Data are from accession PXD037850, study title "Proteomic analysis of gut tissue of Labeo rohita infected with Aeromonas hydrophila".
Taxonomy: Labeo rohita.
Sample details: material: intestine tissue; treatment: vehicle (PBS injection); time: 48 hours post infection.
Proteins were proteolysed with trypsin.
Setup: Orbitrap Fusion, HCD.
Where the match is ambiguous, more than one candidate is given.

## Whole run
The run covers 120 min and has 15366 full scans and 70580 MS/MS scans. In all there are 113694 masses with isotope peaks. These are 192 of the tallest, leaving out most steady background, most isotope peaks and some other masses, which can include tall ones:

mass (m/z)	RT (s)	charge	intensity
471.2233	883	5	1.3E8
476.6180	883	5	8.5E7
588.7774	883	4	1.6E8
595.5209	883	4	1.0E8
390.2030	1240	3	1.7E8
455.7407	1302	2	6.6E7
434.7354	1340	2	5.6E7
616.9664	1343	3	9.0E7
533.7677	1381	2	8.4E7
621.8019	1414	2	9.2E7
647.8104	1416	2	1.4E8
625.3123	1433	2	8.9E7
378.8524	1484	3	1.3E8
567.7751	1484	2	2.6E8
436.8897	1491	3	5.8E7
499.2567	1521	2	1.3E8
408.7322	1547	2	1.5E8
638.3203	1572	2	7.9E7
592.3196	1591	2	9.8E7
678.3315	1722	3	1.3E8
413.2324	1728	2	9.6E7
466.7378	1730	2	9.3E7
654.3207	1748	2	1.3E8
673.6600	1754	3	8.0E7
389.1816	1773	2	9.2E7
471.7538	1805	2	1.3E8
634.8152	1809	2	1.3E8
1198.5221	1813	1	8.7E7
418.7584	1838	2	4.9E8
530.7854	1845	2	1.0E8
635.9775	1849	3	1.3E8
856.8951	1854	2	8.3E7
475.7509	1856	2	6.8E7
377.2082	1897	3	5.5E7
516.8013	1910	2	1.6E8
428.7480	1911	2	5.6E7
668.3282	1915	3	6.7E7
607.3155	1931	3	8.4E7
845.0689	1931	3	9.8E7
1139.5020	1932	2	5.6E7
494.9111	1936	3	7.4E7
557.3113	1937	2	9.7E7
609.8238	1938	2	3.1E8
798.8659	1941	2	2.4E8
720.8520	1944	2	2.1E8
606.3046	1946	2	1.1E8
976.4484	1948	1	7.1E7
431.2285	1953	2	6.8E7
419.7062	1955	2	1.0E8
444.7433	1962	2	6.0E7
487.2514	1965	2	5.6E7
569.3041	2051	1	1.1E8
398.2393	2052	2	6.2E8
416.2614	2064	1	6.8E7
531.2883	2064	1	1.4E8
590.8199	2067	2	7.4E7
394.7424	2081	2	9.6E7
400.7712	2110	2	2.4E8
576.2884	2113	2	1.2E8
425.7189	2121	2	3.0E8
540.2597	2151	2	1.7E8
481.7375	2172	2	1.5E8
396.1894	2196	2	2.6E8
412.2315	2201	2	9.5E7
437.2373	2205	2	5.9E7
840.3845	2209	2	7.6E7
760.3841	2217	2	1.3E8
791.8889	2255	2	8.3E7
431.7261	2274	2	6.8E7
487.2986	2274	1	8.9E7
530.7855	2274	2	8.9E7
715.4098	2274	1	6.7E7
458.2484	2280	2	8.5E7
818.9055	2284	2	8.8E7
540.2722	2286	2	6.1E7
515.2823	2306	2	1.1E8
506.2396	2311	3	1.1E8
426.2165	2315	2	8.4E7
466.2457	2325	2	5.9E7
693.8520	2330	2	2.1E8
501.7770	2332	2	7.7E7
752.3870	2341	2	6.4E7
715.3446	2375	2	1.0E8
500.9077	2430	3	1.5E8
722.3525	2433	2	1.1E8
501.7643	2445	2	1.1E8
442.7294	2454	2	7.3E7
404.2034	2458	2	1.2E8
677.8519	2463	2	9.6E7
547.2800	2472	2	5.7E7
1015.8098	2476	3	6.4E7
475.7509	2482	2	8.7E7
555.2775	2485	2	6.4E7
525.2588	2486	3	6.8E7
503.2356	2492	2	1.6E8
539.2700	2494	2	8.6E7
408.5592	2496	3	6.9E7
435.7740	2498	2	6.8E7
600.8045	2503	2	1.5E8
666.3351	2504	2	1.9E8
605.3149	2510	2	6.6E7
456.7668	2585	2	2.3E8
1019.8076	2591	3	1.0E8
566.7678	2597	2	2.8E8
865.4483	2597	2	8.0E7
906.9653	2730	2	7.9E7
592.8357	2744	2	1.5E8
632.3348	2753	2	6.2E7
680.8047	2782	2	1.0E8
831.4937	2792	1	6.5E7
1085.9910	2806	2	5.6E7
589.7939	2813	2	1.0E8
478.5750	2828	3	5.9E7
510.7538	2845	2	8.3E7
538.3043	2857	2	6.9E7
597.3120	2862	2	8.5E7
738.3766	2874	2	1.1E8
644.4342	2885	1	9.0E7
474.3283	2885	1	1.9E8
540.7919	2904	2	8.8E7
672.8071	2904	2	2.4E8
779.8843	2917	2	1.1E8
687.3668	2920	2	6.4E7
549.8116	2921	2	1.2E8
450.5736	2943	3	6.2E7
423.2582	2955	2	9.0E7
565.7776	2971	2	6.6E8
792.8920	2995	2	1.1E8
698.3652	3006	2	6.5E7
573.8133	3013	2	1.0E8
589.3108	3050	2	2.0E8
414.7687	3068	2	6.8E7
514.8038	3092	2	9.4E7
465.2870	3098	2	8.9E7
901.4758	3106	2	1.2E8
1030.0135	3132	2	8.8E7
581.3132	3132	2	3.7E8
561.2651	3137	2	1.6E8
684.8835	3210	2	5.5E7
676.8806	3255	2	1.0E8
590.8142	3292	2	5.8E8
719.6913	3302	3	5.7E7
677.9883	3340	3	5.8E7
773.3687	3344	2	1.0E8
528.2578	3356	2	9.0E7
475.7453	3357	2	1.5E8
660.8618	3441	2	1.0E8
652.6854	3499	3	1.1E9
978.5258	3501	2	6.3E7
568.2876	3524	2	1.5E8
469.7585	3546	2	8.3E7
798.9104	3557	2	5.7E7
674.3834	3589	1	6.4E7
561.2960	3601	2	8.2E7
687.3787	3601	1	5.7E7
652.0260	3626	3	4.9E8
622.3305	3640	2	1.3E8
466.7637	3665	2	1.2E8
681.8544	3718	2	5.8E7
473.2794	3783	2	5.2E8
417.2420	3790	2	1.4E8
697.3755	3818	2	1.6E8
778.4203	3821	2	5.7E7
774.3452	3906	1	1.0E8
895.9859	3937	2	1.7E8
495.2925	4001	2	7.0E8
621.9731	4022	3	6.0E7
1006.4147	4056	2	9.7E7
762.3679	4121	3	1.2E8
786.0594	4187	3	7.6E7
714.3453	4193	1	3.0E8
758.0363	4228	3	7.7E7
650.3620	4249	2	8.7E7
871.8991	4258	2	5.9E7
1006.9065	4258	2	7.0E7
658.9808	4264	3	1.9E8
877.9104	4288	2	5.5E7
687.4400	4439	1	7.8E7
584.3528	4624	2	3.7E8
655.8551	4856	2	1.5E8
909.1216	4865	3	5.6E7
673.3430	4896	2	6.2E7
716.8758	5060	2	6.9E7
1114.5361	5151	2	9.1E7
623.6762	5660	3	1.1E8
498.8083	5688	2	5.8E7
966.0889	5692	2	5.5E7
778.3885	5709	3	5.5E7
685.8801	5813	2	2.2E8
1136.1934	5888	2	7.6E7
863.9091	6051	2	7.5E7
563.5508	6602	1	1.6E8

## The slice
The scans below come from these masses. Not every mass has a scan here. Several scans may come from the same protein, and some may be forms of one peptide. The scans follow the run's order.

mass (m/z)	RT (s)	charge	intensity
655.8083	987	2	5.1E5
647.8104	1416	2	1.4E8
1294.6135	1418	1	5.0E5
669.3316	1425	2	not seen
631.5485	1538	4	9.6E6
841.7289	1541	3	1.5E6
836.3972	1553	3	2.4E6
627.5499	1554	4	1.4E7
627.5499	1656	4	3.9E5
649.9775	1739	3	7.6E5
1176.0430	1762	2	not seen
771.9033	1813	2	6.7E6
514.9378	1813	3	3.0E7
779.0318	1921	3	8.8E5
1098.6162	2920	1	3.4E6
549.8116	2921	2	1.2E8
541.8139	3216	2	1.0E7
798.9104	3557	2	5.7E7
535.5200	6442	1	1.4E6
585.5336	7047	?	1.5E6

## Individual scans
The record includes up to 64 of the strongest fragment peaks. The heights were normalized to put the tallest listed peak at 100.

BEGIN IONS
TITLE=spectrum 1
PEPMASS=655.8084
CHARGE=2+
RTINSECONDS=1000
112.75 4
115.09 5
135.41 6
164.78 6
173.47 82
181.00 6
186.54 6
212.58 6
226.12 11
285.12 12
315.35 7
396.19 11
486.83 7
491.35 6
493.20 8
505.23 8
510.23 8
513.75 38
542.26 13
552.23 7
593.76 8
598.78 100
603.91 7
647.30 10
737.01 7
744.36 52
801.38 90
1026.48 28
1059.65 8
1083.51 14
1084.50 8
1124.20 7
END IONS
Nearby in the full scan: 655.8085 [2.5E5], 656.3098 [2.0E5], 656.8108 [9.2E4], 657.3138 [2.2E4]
Candidate sequences:
- GGP(ox)GPQGPSGASGP(ox)R, 30%
- GGP(ox)GPQGP(ox)SGASGPR, 10%
- something unlisted, 60%
Too few site-determining ions to place the modification firmly.
Protein: Collagen alpha-2(I) chain (H4Q32_006144, A0ABQ8LQA5), if the peptide is right
Ions assigned (top candidate):
598.78	y13 2+
801.38	y9
744.36	y8
513.75	y11 2+
1026.48	y11
1083.51	y12
542.26	y12 2+
285.12	b4
226.12	internal-PQ
396.19	internal-P(ox)GPQ
505.23	y11-NH3 2+
493.20	b6-NH3
510.23	b6

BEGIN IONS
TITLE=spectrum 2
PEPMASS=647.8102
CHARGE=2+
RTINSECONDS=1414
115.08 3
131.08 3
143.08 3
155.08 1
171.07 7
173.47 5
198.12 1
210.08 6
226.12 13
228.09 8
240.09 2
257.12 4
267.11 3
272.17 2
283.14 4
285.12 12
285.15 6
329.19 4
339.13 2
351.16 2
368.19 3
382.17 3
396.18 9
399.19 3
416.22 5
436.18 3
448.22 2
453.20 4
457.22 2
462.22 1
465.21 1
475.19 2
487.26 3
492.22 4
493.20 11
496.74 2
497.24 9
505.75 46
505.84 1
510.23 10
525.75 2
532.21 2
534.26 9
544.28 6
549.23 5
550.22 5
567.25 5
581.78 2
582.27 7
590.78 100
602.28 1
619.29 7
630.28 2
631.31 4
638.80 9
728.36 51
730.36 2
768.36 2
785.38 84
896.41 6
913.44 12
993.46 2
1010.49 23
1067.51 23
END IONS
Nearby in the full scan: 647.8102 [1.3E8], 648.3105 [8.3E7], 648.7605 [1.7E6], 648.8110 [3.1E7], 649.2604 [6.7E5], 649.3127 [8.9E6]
Candidate sequences:
- GGP(ox)GPQGPSGASGPR, 90%
Protein: Collagen alpha-2(I) chain (H4Q32_006144, A0ABQ8LQA5)
Ions assigned:
590.78	y13 2+
785.38	y9
728.36	y8
505.75	y11 2+
1010.49	y11
1067.51	y12
226.12	internal-PQ
913.44	y10
285.12	b4
493.20	b6-NH3
510.23	b6
396.18	internal-P(ox)GPQ
497.24	y11-NH3 2+
638.80	precursor-H2O 2+
534.26	y12 2+
228.09	b3
619.29	y14 2+
171.07	internal-GP(ox)
582.27	y13-NH3 2+
544.28	y6
896.41	y10-NH3
210.08	b3-H2O
549.23	b7-H2O
550.22	b7-NH3
416.22	y4
567.25	b7
453.20	internal-P(ox)GPQG
492.22	b6-H2O
329.19	y3
631.31	y7
283.14	internal-GPQ
257.12	a4
382.17	b5
399.19	y4-NH3
267.11	b4-H2O
143.08	internal-GP(ox)-CO
487.26	y5
581.78	y13-H2O 2+
272.17	y2
457.22	y10 2+
496.74	y11-H2O 2+
768.36	y9-NH3
448.22	y10-H2O 2+
993.46	y11-NH3
525.75	y12-NH3 2+
198.12	internal-PQ-CO
155.08	internal-GP

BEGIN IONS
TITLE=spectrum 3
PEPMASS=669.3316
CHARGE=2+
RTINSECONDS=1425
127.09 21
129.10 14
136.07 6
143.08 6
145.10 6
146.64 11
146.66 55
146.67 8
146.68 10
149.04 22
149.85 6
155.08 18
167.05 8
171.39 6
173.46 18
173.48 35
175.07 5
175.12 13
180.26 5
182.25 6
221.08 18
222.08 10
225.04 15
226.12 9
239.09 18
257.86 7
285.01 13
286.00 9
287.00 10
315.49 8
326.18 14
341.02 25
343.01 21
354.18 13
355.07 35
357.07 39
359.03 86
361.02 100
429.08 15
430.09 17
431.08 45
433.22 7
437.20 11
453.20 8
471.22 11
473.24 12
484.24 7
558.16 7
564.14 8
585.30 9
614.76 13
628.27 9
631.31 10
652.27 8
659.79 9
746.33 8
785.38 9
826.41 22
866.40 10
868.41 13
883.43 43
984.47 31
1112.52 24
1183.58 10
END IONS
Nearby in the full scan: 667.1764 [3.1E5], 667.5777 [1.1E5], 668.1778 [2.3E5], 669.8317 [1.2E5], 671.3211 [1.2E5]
Candidate sequences:
- GPAGATGPSGPQGQR, 99%
Protein: Collagen alpha-2(I) chain (H4Q32_006144, A0ABQ8LQA5)
Ions assigned:
883.43	y9
984.47	y10
1112.52	y12
826.41	y8
127.09	a2
155.08	b2
326.18	a5
354.18	b5
175.12	y1
471.22	y4-NH3
437.20	b6-H2O
1183.58	y13
866.40	y9-NH3
585.30	y5
226.12	b3
433.22	y9-H2O 2+

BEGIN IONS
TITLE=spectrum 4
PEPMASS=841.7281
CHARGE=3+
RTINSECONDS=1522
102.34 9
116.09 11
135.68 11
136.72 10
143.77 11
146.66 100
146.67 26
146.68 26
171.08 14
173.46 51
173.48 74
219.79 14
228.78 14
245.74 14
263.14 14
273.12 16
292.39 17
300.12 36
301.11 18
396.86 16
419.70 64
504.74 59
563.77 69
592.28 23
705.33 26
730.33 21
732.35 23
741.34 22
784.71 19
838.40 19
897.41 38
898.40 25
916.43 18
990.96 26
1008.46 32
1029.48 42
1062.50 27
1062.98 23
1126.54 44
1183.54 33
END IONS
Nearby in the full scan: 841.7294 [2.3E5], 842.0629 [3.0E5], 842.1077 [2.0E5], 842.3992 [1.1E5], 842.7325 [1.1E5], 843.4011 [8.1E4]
Candidate sequences: not identified

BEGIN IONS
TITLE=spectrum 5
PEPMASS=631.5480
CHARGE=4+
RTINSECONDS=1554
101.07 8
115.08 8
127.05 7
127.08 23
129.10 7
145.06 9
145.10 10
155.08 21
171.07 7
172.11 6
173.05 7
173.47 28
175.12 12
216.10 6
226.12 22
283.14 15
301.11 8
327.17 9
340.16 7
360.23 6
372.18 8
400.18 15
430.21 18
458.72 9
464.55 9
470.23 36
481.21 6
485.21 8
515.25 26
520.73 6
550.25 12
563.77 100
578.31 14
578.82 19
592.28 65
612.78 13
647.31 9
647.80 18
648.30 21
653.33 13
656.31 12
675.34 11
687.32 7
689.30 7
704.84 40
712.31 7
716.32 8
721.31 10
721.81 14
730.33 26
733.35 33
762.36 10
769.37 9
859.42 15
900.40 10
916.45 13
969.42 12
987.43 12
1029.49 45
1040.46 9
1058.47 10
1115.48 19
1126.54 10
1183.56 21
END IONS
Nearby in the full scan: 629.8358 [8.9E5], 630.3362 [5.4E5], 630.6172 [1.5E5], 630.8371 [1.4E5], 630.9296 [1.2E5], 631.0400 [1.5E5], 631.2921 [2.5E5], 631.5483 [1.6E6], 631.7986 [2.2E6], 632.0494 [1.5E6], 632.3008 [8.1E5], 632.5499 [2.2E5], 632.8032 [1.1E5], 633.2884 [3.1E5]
Candidate sequences: none found

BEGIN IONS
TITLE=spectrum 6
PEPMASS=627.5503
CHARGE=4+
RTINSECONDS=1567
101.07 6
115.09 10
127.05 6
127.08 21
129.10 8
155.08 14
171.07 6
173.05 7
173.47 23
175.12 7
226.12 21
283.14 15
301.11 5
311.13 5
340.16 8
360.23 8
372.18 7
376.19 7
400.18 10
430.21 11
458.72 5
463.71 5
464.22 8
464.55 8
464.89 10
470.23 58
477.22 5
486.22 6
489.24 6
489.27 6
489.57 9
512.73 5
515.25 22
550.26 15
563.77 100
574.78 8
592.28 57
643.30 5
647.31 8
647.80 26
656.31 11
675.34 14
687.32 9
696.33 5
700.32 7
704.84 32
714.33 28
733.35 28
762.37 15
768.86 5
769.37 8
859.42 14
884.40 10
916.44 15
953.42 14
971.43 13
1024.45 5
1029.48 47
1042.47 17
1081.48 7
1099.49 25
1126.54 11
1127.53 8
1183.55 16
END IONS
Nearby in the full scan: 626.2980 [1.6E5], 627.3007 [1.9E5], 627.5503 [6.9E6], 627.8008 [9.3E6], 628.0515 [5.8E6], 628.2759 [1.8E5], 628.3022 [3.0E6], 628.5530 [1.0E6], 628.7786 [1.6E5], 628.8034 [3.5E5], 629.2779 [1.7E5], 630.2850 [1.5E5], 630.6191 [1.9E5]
Candidate sequences:
- GDAGVKGEP(ox)GSAGPQGPP(ox)GPSGEEGKR, 75%
- something unlisted, 25%
Protein: Collagen alpha-2(I) chain (H4Q32_006144, A0ABQ8LQA5), if the peptide is right
Ions assigned:
563.77	y11 2+
470.23	y14 3+
592.28	y12 2+
1029.48	y10
704.84	y14 2+
714.33	b8
733.35	y15 2+
647.80	y13-NH3 2+
1099.49	b13
515.25	y10 2+
127.08	internal-GP-CO
226.12	internal-PQ
1042.47	b12
1183.55	y12
916.44	y9
762.37	y7
550.26	internal-PQGPP(ox)G
283.14	internal-GPQ
675.34	y6
859.42	y8
953.42	b11-H2O
155.08	internal-GP
971.43	b11
656.31	y13 2+
430.21	y8 2+
1126.54	y11
400.18	b5
884.40	b10
489.57	y15 3+ M+1
647.31	y13-H2O 2+
360.23	y3
769.37	y16 2+ M+1
340.16	internal-GPQG
376.19	y11 3+
175.12	y1
173.05	b2
1081.48	b13-H2O
372.18	a5
489.24	y15 3+
101.07	Imm-Q
171.07	internal-P(ox)G
486.22	b11 2+
489.27	y4
696.33	b8-H2O
301.11	b4
477.22	b11-H2O 2+
768.86	y16 2+
1024.45	b12-H2O
458.72	y9 2+
512.73	b12-H2O 2+

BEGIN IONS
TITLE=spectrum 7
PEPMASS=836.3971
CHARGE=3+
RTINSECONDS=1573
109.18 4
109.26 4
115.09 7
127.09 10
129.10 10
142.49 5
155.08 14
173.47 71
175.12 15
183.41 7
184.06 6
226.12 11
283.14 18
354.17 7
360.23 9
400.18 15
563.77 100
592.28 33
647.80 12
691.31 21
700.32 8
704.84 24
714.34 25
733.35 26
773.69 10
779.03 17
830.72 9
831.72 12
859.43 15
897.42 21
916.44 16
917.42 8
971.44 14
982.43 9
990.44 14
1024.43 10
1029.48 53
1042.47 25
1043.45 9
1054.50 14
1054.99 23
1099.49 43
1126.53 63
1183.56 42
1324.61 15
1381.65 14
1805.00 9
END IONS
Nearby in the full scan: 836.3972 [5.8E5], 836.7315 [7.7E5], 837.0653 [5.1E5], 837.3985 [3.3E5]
Candidate sequences:
- GDAGVKGEP(ox)GSAGPQGPP(ox)GPSGEEGKR, 70%
- something unlisted, 30%
Protein: Collagen alpha-2(I) chain (H4Q32_006144, A0ABQ8LQA5), if the peptide is right
Ions assigned:
563.77	y11 2+
1126.53	y11
1029.48	y10
1099.49	b13
1183.56	y12
592.28	y12 2+
733.35	y15 2+
714.34	b8
1042.47	b12
704.84	y14 2+
691.31	b16 2+
897.42	y19 2+
283.14	internal-GPQ
916.44	y9
175.12	y1
1324.61	b15
400.18	b5
859.43	y8
1381.65	b16
990.44	y21 2+
155.08	internal-GP
971.44	b11
1054.50	y22 2+
647.80	y13-NH3 2+
226.12	internal-PQ
127.09	internal-GP-CO
830.72	precursor-NH3 3+
360.23	y3

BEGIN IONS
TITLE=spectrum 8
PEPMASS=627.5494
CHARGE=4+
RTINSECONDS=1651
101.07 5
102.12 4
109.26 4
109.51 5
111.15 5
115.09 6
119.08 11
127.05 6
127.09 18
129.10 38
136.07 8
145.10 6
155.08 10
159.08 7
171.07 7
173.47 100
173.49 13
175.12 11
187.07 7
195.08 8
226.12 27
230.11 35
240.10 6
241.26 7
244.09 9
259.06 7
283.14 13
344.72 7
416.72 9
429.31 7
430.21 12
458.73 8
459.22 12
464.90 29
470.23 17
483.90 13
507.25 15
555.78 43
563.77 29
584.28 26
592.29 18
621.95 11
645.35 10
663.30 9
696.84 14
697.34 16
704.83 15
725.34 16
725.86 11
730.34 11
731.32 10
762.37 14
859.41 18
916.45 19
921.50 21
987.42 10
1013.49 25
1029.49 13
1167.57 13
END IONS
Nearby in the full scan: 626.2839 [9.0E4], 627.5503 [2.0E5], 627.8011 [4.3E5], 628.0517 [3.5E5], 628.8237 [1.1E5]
Candidate sequences: unassigned

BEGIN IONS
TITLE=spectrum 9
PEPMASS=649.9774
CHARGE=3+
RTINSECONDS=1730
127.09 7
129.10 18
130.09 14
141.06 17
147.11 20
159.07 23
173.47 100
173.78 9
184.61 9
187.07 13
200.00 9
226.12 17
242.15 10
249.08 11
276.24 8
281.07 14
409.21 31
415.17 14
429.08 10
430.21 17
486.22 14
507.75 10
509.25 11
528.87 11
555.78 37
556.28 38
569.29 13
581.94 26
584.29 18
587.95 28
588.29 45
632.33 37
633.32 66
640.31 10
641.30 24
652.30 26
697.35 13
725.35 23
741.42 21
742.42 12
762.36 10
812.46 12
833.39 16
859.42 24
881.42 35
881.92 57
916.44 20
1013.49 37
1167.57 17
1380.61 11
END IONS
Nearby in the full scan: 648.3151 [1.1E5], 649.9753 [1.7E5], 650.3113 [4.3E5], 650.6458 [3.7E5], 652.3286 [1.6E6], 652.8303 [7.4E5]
Candidate sequences:
- GEPGSAGPQGPPGPSGEEGKR, 90%
Protein: Collagen alpha-2(I) chain (H4Q32_006144, A0ABQ8LQA5)
Ions assigned:
881.92	y19 2+ M+1
588.29	y19 3+ M+1
556.28	y11 2+ M+1
1013.49	y10
555.78	y11 2+
881.42	y19 2+
587.95	y19 3+
859.42	y8
159.07	a2
725.35	y15 2+
916.44	y9
584.29	y12 2+
430.21	y8 2+
226.12	internal-AGP
1167.57	y12
187.07	b2
762.36	y7

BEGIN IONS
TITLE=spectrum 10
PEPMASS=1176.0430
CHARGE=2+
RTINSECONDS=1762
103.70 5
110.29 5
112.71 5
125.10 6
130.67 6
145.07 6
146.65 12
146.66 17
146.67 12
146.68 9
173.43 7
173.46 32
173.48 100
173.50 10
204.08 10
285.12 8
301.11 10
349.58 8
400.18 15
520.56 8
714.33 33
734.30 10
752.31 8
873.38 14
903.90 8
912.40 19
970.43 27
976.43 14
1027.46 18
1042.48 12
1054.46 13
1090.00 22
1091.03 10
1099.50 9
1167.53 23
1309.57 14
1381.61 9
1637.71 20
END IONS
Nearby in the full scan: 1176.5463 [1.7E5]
Candidate sequences:
- GDAGVKGEP(ox)GSAGPQGPP(ox)GPSGEEGK, 35%
- something unlisted, 65%
Protein: Collagen alpha-2(I) chain (H4Q32_006144, A0ABQ8LQA5), if the peptide is right
Ions assigned:
714.33	b8
970.43	y10
1167.53	precursor-NH3 2+
1090.00	y24 2+
1637.71	y18
912.40	y20 2+
1027.46	y11
400.18	b5
1309.57	y14
873.38	y9
976.43	y21 2+
1042.48	b12
301.11	b4
1381.61	b16
1099.50	b13
903.90	y20-NH3 2+

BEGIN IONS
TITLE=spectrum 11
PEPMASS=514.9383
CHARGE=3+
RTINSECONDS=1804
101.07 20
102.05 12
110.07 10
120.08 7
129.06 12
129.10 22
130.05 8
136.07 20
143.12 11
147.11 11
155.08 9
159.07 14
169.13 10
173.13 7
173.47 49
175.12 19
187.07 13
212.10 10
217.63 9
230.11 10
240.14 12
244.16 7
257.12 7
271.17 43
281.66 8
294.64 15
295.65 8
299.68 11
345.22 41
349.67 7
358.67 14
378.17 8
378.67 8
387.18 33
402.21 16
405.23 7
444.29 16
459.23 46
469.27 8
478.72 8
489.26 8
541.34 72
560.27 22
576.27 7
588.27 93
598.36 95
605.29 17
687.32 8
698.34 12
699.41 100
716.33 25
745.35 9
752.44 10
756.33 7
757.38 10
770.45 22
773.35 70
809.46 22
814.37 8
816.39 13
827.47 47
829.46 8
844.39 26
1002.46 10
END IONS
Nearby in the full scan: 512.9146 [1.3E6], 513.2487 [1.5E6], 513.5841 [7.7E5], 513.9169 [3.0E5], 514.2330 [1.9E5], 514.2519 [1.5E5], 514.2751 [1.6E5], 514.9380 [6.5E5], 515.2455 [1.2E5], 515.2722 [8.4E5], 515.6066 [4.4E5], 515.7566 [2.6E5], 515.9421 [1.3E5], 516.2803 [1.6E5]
Candidate sequences:
- RGSTGEQGATGPVGLR, 99%
Protein: Collagen alpha-2(I) chain (H4Q32_006144, A0ABQ8LQA5)
Ions assigned:
699.41	y7
598.36	y6
588.27	b6
541.34	y5
773.35	b8
827.47	y9
459.23	b5
271.17	y5 2+
345.22	y3
387.18	b8 2+
844.39	b9
716.33	b7
560.27	a6
809.46	y9-H2O
770.45	y8
101.07	Imm-Q
175.12	y1
402.21	b4
444.29	y4
294.64	b6 2+
358.67	b7 2+
159.07	internal-TG
187.07	internal-GE
816.39	a9
102.05	Imm-E
129.06	internal-GA
299.68	y6 2+
752.44	y8-H2O
1002.46	b11
212.10	internal-GAT-H2O
230.11	internal-GAT
745.35	a8
155.08	internal-GP
378.67	b8-NH3 2+
378.17	b8-H2O 2+
257.12	internal-QGA
756.33	b8-NH3
405.23	y9-H2O 2+

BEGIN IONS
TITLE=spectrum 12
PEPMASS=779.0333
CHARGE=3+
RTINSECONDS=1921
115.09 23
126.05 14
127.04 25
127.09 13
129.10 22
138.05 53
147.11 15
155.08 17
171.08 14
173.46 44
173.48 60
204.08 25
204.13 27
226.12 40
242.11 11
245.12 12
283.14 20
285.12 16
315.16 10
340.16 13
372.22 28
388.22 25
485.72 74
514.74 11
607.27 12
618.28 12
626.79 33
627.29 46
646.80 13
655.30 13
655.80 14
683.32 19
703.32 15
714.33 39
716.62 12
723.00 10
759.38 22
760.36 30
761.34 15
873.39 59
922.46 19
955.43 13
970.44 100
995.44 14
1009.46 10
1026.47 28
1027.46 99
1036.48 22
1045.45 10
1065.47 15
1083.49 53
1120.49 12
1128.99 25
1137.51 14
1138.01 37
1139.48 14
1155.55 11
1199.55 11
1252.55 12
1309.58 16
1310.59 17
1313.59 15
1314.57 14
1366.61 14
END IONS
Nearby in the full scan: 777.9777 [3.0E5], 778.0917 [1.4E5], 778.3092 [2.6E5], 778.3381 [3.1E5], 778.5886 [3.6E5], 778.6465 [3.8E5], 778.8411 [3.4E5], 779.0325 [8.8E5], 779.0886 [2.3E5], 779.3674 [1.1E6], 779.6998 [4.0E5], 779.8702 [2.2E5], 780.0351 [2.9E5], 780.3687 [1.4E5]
Candidate sequences:
- GDAGVKGEPGSAGPQGPP(ox)GPSGEEGK, 40%
- something unlisted, 60%
Protein: Collagen alpha-2(I) chain (H4Q32_006144, A0ABQ8LQA5), if the peptide is right
Ions assigned:
970.44	y10
1027.46	y11
485.72	y10 2+
873.39	y9
1083.49	b13
627.29	y13 2+ M+1
226.12	internal-PQ
714.33	b8
626.79	y13 2+
1026.47	b12
204.13	y2
129.10	y1-H2O
283.14	internal-GPQ
683.32	b16 2+
1310.59	y14 M+1
155.08	internal-PG
1309.58	y14
703.32	y7
147.11	y1
1065.47	b13-H2O
655.80	y14 2+ M+1
171.08	internal-P(ox)G
1137.51	y12-H2O
655.30	y14 2+
127.09	internal-PG-CO
955.43	b11
340.16	internal-GPQG
618.28	y13-NH3 2+
1252.55	y13
242.11	internal-PGS
1009.46	b12-NH3
315.16	y3-H2O

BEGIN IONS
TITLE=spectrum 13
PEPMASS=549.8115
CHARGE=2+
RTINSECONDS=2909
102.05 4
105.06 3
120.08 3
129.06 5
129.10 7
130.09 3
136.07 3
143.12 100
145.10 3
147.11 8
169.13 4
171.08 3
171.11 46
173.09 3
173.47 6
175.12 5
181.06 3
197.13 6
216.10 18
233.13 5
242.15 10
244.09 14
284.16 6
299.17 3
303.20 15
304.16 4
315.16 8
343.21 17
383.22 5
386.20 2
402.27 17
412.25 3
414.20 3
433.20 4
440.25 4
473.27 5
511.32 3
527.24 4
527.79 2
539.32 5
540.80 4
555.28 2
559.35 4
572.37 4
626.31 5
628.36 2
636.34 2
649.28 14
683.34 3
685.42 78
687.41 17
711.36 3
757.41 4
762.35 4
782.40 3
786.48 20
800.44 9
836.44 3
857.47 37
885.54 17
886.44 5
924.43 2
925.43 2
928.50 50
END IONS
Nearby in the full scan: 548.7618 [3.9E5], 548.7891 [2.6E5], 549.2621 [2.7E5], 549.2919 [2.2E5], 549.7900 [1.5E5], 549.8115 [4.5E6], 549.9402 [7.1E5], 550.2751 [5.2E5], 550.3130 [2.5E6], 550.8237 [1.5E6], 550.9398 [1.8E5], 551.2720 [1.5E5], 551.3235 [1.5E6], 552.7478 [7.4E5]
Candidate sequences:
- GLAGDP(ox)GIVGVK, 90%
Protein: Collagen alpha-2(I) chain (H4Q32_006144, A0ABQ8LQA5)
Ions assigned:
143.12	a2
685.42	y7
928.50	y10
171.11	b2
857.47	y9
402.27	y4
343.21	y7 2+
303.20	y3
244.09	internal-AGD
242.15	b3
800.44	y8
147.11	y1
129.10	y1-H2O
284.16	internal-P(ox)GI
539.32	internal-P(ox)GIVGV
129.06	internal-AG
383.22	internal-P(ox)GIV
440.25	internal-P(ox)GIVG
540.80	precursor-H2O 2+
572.37	y6
527.24	b6
130.09	y1-NH3
414.20	b5
171.08	internal-P(ox)G
299.17	b4
386.20	a5

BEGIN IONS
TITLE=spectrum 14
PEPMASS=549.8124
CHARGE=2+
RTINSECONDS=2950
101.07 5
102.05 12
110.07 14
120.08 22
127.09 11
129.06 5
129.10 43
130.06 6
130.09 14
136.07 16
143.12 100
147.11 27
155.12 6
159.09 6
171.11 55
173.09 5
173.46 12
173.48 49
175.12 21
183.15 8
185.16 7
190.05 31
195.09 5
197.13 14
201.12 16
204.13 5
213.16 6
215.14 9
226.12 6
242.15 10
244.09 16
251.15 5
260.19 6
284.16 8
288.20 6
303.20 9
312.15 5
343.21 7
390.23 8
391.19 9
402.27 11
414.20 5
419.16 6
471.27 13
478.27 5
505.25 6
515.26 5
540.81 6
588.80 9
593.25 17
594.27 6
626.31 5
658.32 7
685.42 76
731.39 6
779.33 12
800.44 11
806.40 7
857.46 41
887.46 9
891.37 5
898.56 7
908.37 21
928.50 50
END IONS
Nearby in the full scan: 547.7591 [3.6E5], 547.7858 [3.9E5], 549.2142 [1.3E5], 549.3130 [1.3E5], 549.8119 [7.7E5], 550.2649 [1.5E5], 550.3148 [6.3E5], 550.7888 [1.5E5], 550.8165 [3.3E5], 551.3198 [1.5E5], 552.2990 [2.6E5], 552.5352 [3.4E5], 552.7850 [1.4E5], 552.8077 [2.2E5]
Same precursor as scan 13. Recurring here: scan 13's y1, y3, y4, y7, y7 2+, y8, y9 and y10.
Candidate sequences:
- GLAGDP(ox)GIVGVK, 70%
- something unlisted, 30%
Protein: Collagen alpha-2(I) chain (H4Q32_006144, A0ABQ8LQA5), if the peptide is right
Ions assigned:
143.12	a2
685.42	y7
171.11	b2
928.50	y10
129.10	y1-H2O
857.46	y9
147.11	y1
244.09	internal-AGD
130.09	y1-NH3
402.27	y4
800.44	y8
242.15	b3
303.20	y3
284.16	internal-P(ox)GI
343.21	y7 2+
185.16	internal-IV-CO
540.81	precursor-H2O 2+
213.16	internal-IV
414.20	b5
101.07	internal-AG-CO
129.06	internal-AG

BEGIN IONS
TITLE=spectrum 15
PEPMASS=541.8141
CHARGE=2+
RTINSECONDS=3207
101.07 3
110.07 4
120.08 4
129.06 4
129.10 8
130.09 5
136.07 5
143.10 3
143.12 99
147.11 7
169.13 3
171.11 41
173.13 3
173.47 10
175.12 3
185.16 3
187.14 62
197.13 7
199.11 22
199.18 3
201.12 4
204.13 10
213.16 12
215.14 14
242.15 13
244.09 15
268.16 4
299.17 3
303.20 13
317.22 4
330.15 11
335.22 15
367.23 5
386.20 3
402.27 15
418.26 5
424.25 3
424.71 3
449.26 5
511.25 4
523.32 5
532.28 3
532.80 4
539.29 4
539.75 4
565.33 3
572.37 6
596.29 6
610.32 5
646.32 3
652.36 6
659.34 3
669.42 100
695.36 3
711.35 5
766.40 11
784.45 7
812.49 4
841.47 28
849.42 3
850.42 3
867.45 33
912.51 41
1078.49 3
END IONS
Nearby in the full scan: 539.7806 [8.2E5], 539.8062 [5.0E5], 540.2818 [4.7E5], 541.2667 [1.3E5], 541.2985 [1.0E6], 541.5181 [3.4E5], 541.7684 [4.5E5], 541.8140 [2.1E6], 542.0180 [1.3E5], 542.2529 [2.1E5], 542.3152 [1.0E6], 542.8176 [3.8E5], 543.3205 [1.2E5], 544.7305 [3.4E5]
Against scan 13, the neutral mass is about 15.99 Da lighter. The peaks in common include scan 13's b2, b3, b4, y1, y3, y4 and y6. Moved by the same mass, divided by the ion's charge: scan 13's b6 to 511.25, y7 to 669.42, y7 2+ to 335.22, y8 to 784.45, y9 to 841.47.
Candidate sequences:
- GLAGDPGIVGVK, 99%
Protein: Collagen alpha-2(I) chain (H4Q32_006144, A0ABQ8LQA5)
Ions assigned:
669.42	y7
143.12	a2
171.11	b2
912.51	y10
841.47	y9
244.09	internal-AGD
402.27	y4
335.22	y7 2+
242.15	b3
303.20	y3
213.16	internal-IV
129.10	y1-H2O
147.11	y1
784.45	y8
572.37	y6
523.32	internal-PGIVGV
367.23	internal-PGIV
130.09	y1-NH3
129.06	internal-AG
511.25	b6
268.16	internal-PGI
532.80	precursor-H2O 2+
185.16	internal-IV-CO
299.17	b4
424.25	internal-PGIVG
101.07	internal-AG-CO
Likely also present: TLTNSFTIGK/2 at m/z 541.30, with y2 204.13, b2 215.14, y3 317.22, y4 418.26, y5 565.33, y6 652.36, y7 766.40, y8 867.45

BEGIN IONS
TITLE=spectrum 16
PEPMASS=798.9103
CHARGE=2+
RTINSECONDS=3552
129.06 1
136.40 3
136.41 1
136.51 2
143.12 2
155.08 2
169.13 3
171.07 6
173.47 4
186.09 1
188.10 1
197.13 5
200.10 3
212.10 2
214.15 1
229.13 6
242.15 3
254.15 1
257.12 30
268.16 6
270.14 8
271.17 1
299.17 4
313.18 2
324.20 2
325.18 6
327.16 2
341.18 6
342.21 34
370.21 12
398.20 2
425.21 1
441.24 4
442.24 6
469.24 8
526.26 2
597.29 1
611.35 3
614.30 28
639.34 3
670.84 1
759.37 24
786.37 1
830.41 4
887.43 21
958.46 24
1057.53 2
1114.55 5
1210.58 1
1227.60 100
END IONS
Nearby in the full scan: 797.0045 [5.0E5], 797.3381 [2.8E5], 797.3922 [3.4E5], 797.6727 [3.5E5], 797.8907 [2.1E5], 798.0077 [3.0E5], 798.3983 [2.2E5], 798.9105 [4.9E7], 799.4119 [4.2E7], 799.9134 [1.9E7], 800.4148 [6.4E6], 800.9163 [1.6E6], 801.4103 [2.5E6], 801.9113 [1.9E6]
Candidate sequences:
- GAAGIP(ox)GVAGAP(ox)GFP(ox)GPR, 70%
- something unlisted, 30%
Protein: Collagen alpha-2(I) chain (H4Q32_006144, A0ABQ8LQA5), if the peptide is right
Ions assigned:
1227.60	y13
342.21	a5
257.12	b4
614.30	y13 2+
759.37	y7
958.46	y10
887.43	y9
370.21	b5
270.14	internal-P(ox)GV
469.24	internal-P(ox)GVAGA
229.13	a4
341.18	internal-GIP(ox)G
442.24	y4
171.07	internal-P(ox)G
1114.55	y12
830.41	y8
299.17	internal-VAGA
639.34	b8
242.15	internal-AGI
200.10	b3
611.35	a8
1057.53	y11
398.20	internal-P(ox)GVAG
313.18	internal-AAGI
155.08	internal-GP
425.21	y4-NH3
670.84	y14 2+
1210.58	y13-NH3
129.06	b2

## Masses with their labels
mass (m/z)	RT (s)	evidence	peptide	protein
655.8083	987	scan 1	GGP(ox)GPQGPSGASGP(ox)R (only a guess)	Collagen alpha-2(I) chain (A0ABQ8LQA5), if the peptide is right
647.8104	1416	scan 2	GGP(ox)GPQGPSGASGPR	Collagen alpha-2(I) chain (A0ABQ8LQA5)
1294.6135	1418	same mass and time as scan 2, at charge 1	GGP(ox)GPQGPSGASGPR	Collagen alpha-2(I) chain (A0ABQ8LQA5)
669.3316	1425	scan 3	GPAGATGPSGPQGQR	Collagen alpha-2(I) chain (A0ABQ8LQA5)
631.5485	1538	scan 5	unlabelled	-
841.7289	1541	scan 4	unlabelled	-
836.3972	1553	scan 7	GDAGVKGEP(ox)GSAGPQGPP(ox)GPSGEEGKR (uncertain)	Collagen alpha-2(I) chain (A0ABQ8LQA5), if the peptide is right
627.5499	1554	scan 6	GDAGVKGEP(ox)GSAGPQGPP(ox)GPSGEEGKR (uncertain)	Collagen alpha-2(I) chain (A0ABQ8LQA5), if the peptide is right
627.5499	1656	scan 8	unlabelled	-
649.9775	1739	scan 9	GEPGSAGPQGPPGPSGEEGKR	Collagen alpha-2(I) chain (A0ABQ8LQA5)
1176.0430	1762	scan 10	GDAGVKGEP(ox)GSAGPQGPP(ox)GPSGEEGK (only a guess)	Collagen alpha-2(I) chain (A0ABQ8LQA5), if the peptide is right
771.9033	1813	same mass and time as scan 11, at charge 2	RGSTGEQGATGPVGLR	Collagen alpha-2(I) chain (A0ABQ8LQA5)
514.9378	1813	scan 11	RGSTGEQGATGPVGLR	Collagen alpha-2(I) chain (A0ABQ8LQA5)
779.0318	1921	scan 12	GDAGVKGEPGSAGPQGPP(ox)GPSGEEGK (only a guess)	Collagen alpha-2(I) chain (A0ABQ8LQA5), if the peptide is right
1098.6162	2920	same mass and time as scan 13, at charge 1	GLAGDP(ox)GIVGVK	Collagen alpha-2(I) chain (A0ABQ8LQA5)
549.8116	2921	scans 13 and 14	GLAGDP(ox)GIVGVK	Collagen alpha-2(I) chain (A0ABQ8LQA5)
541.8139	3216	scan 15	GLAGDPGIVGVK	Collagen alpha-2(I) chain (A0ABQ8LQA5)
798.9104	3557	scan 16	GAAGIP(ox)GVAGAP(ox)GFP(ox)GPR (uncertain)	Collagen alpha-2(I) chain (A0ABQ8LQA5), if the peptide is right
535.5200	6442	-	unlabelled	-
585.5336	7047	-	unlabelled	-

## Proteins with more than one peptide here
- Scans 2, 3, 9, 11, 13 and 15: 5 peptides of Collagen alpha-2(I) chain (H4Q32_006144, A0ABQ8LQA5). These scans cover residues 263-277, 323-349 and 356-391 of its 1357 residues. Scans 1, 6, 7, 10, 12, 14 and 16 may belong here too.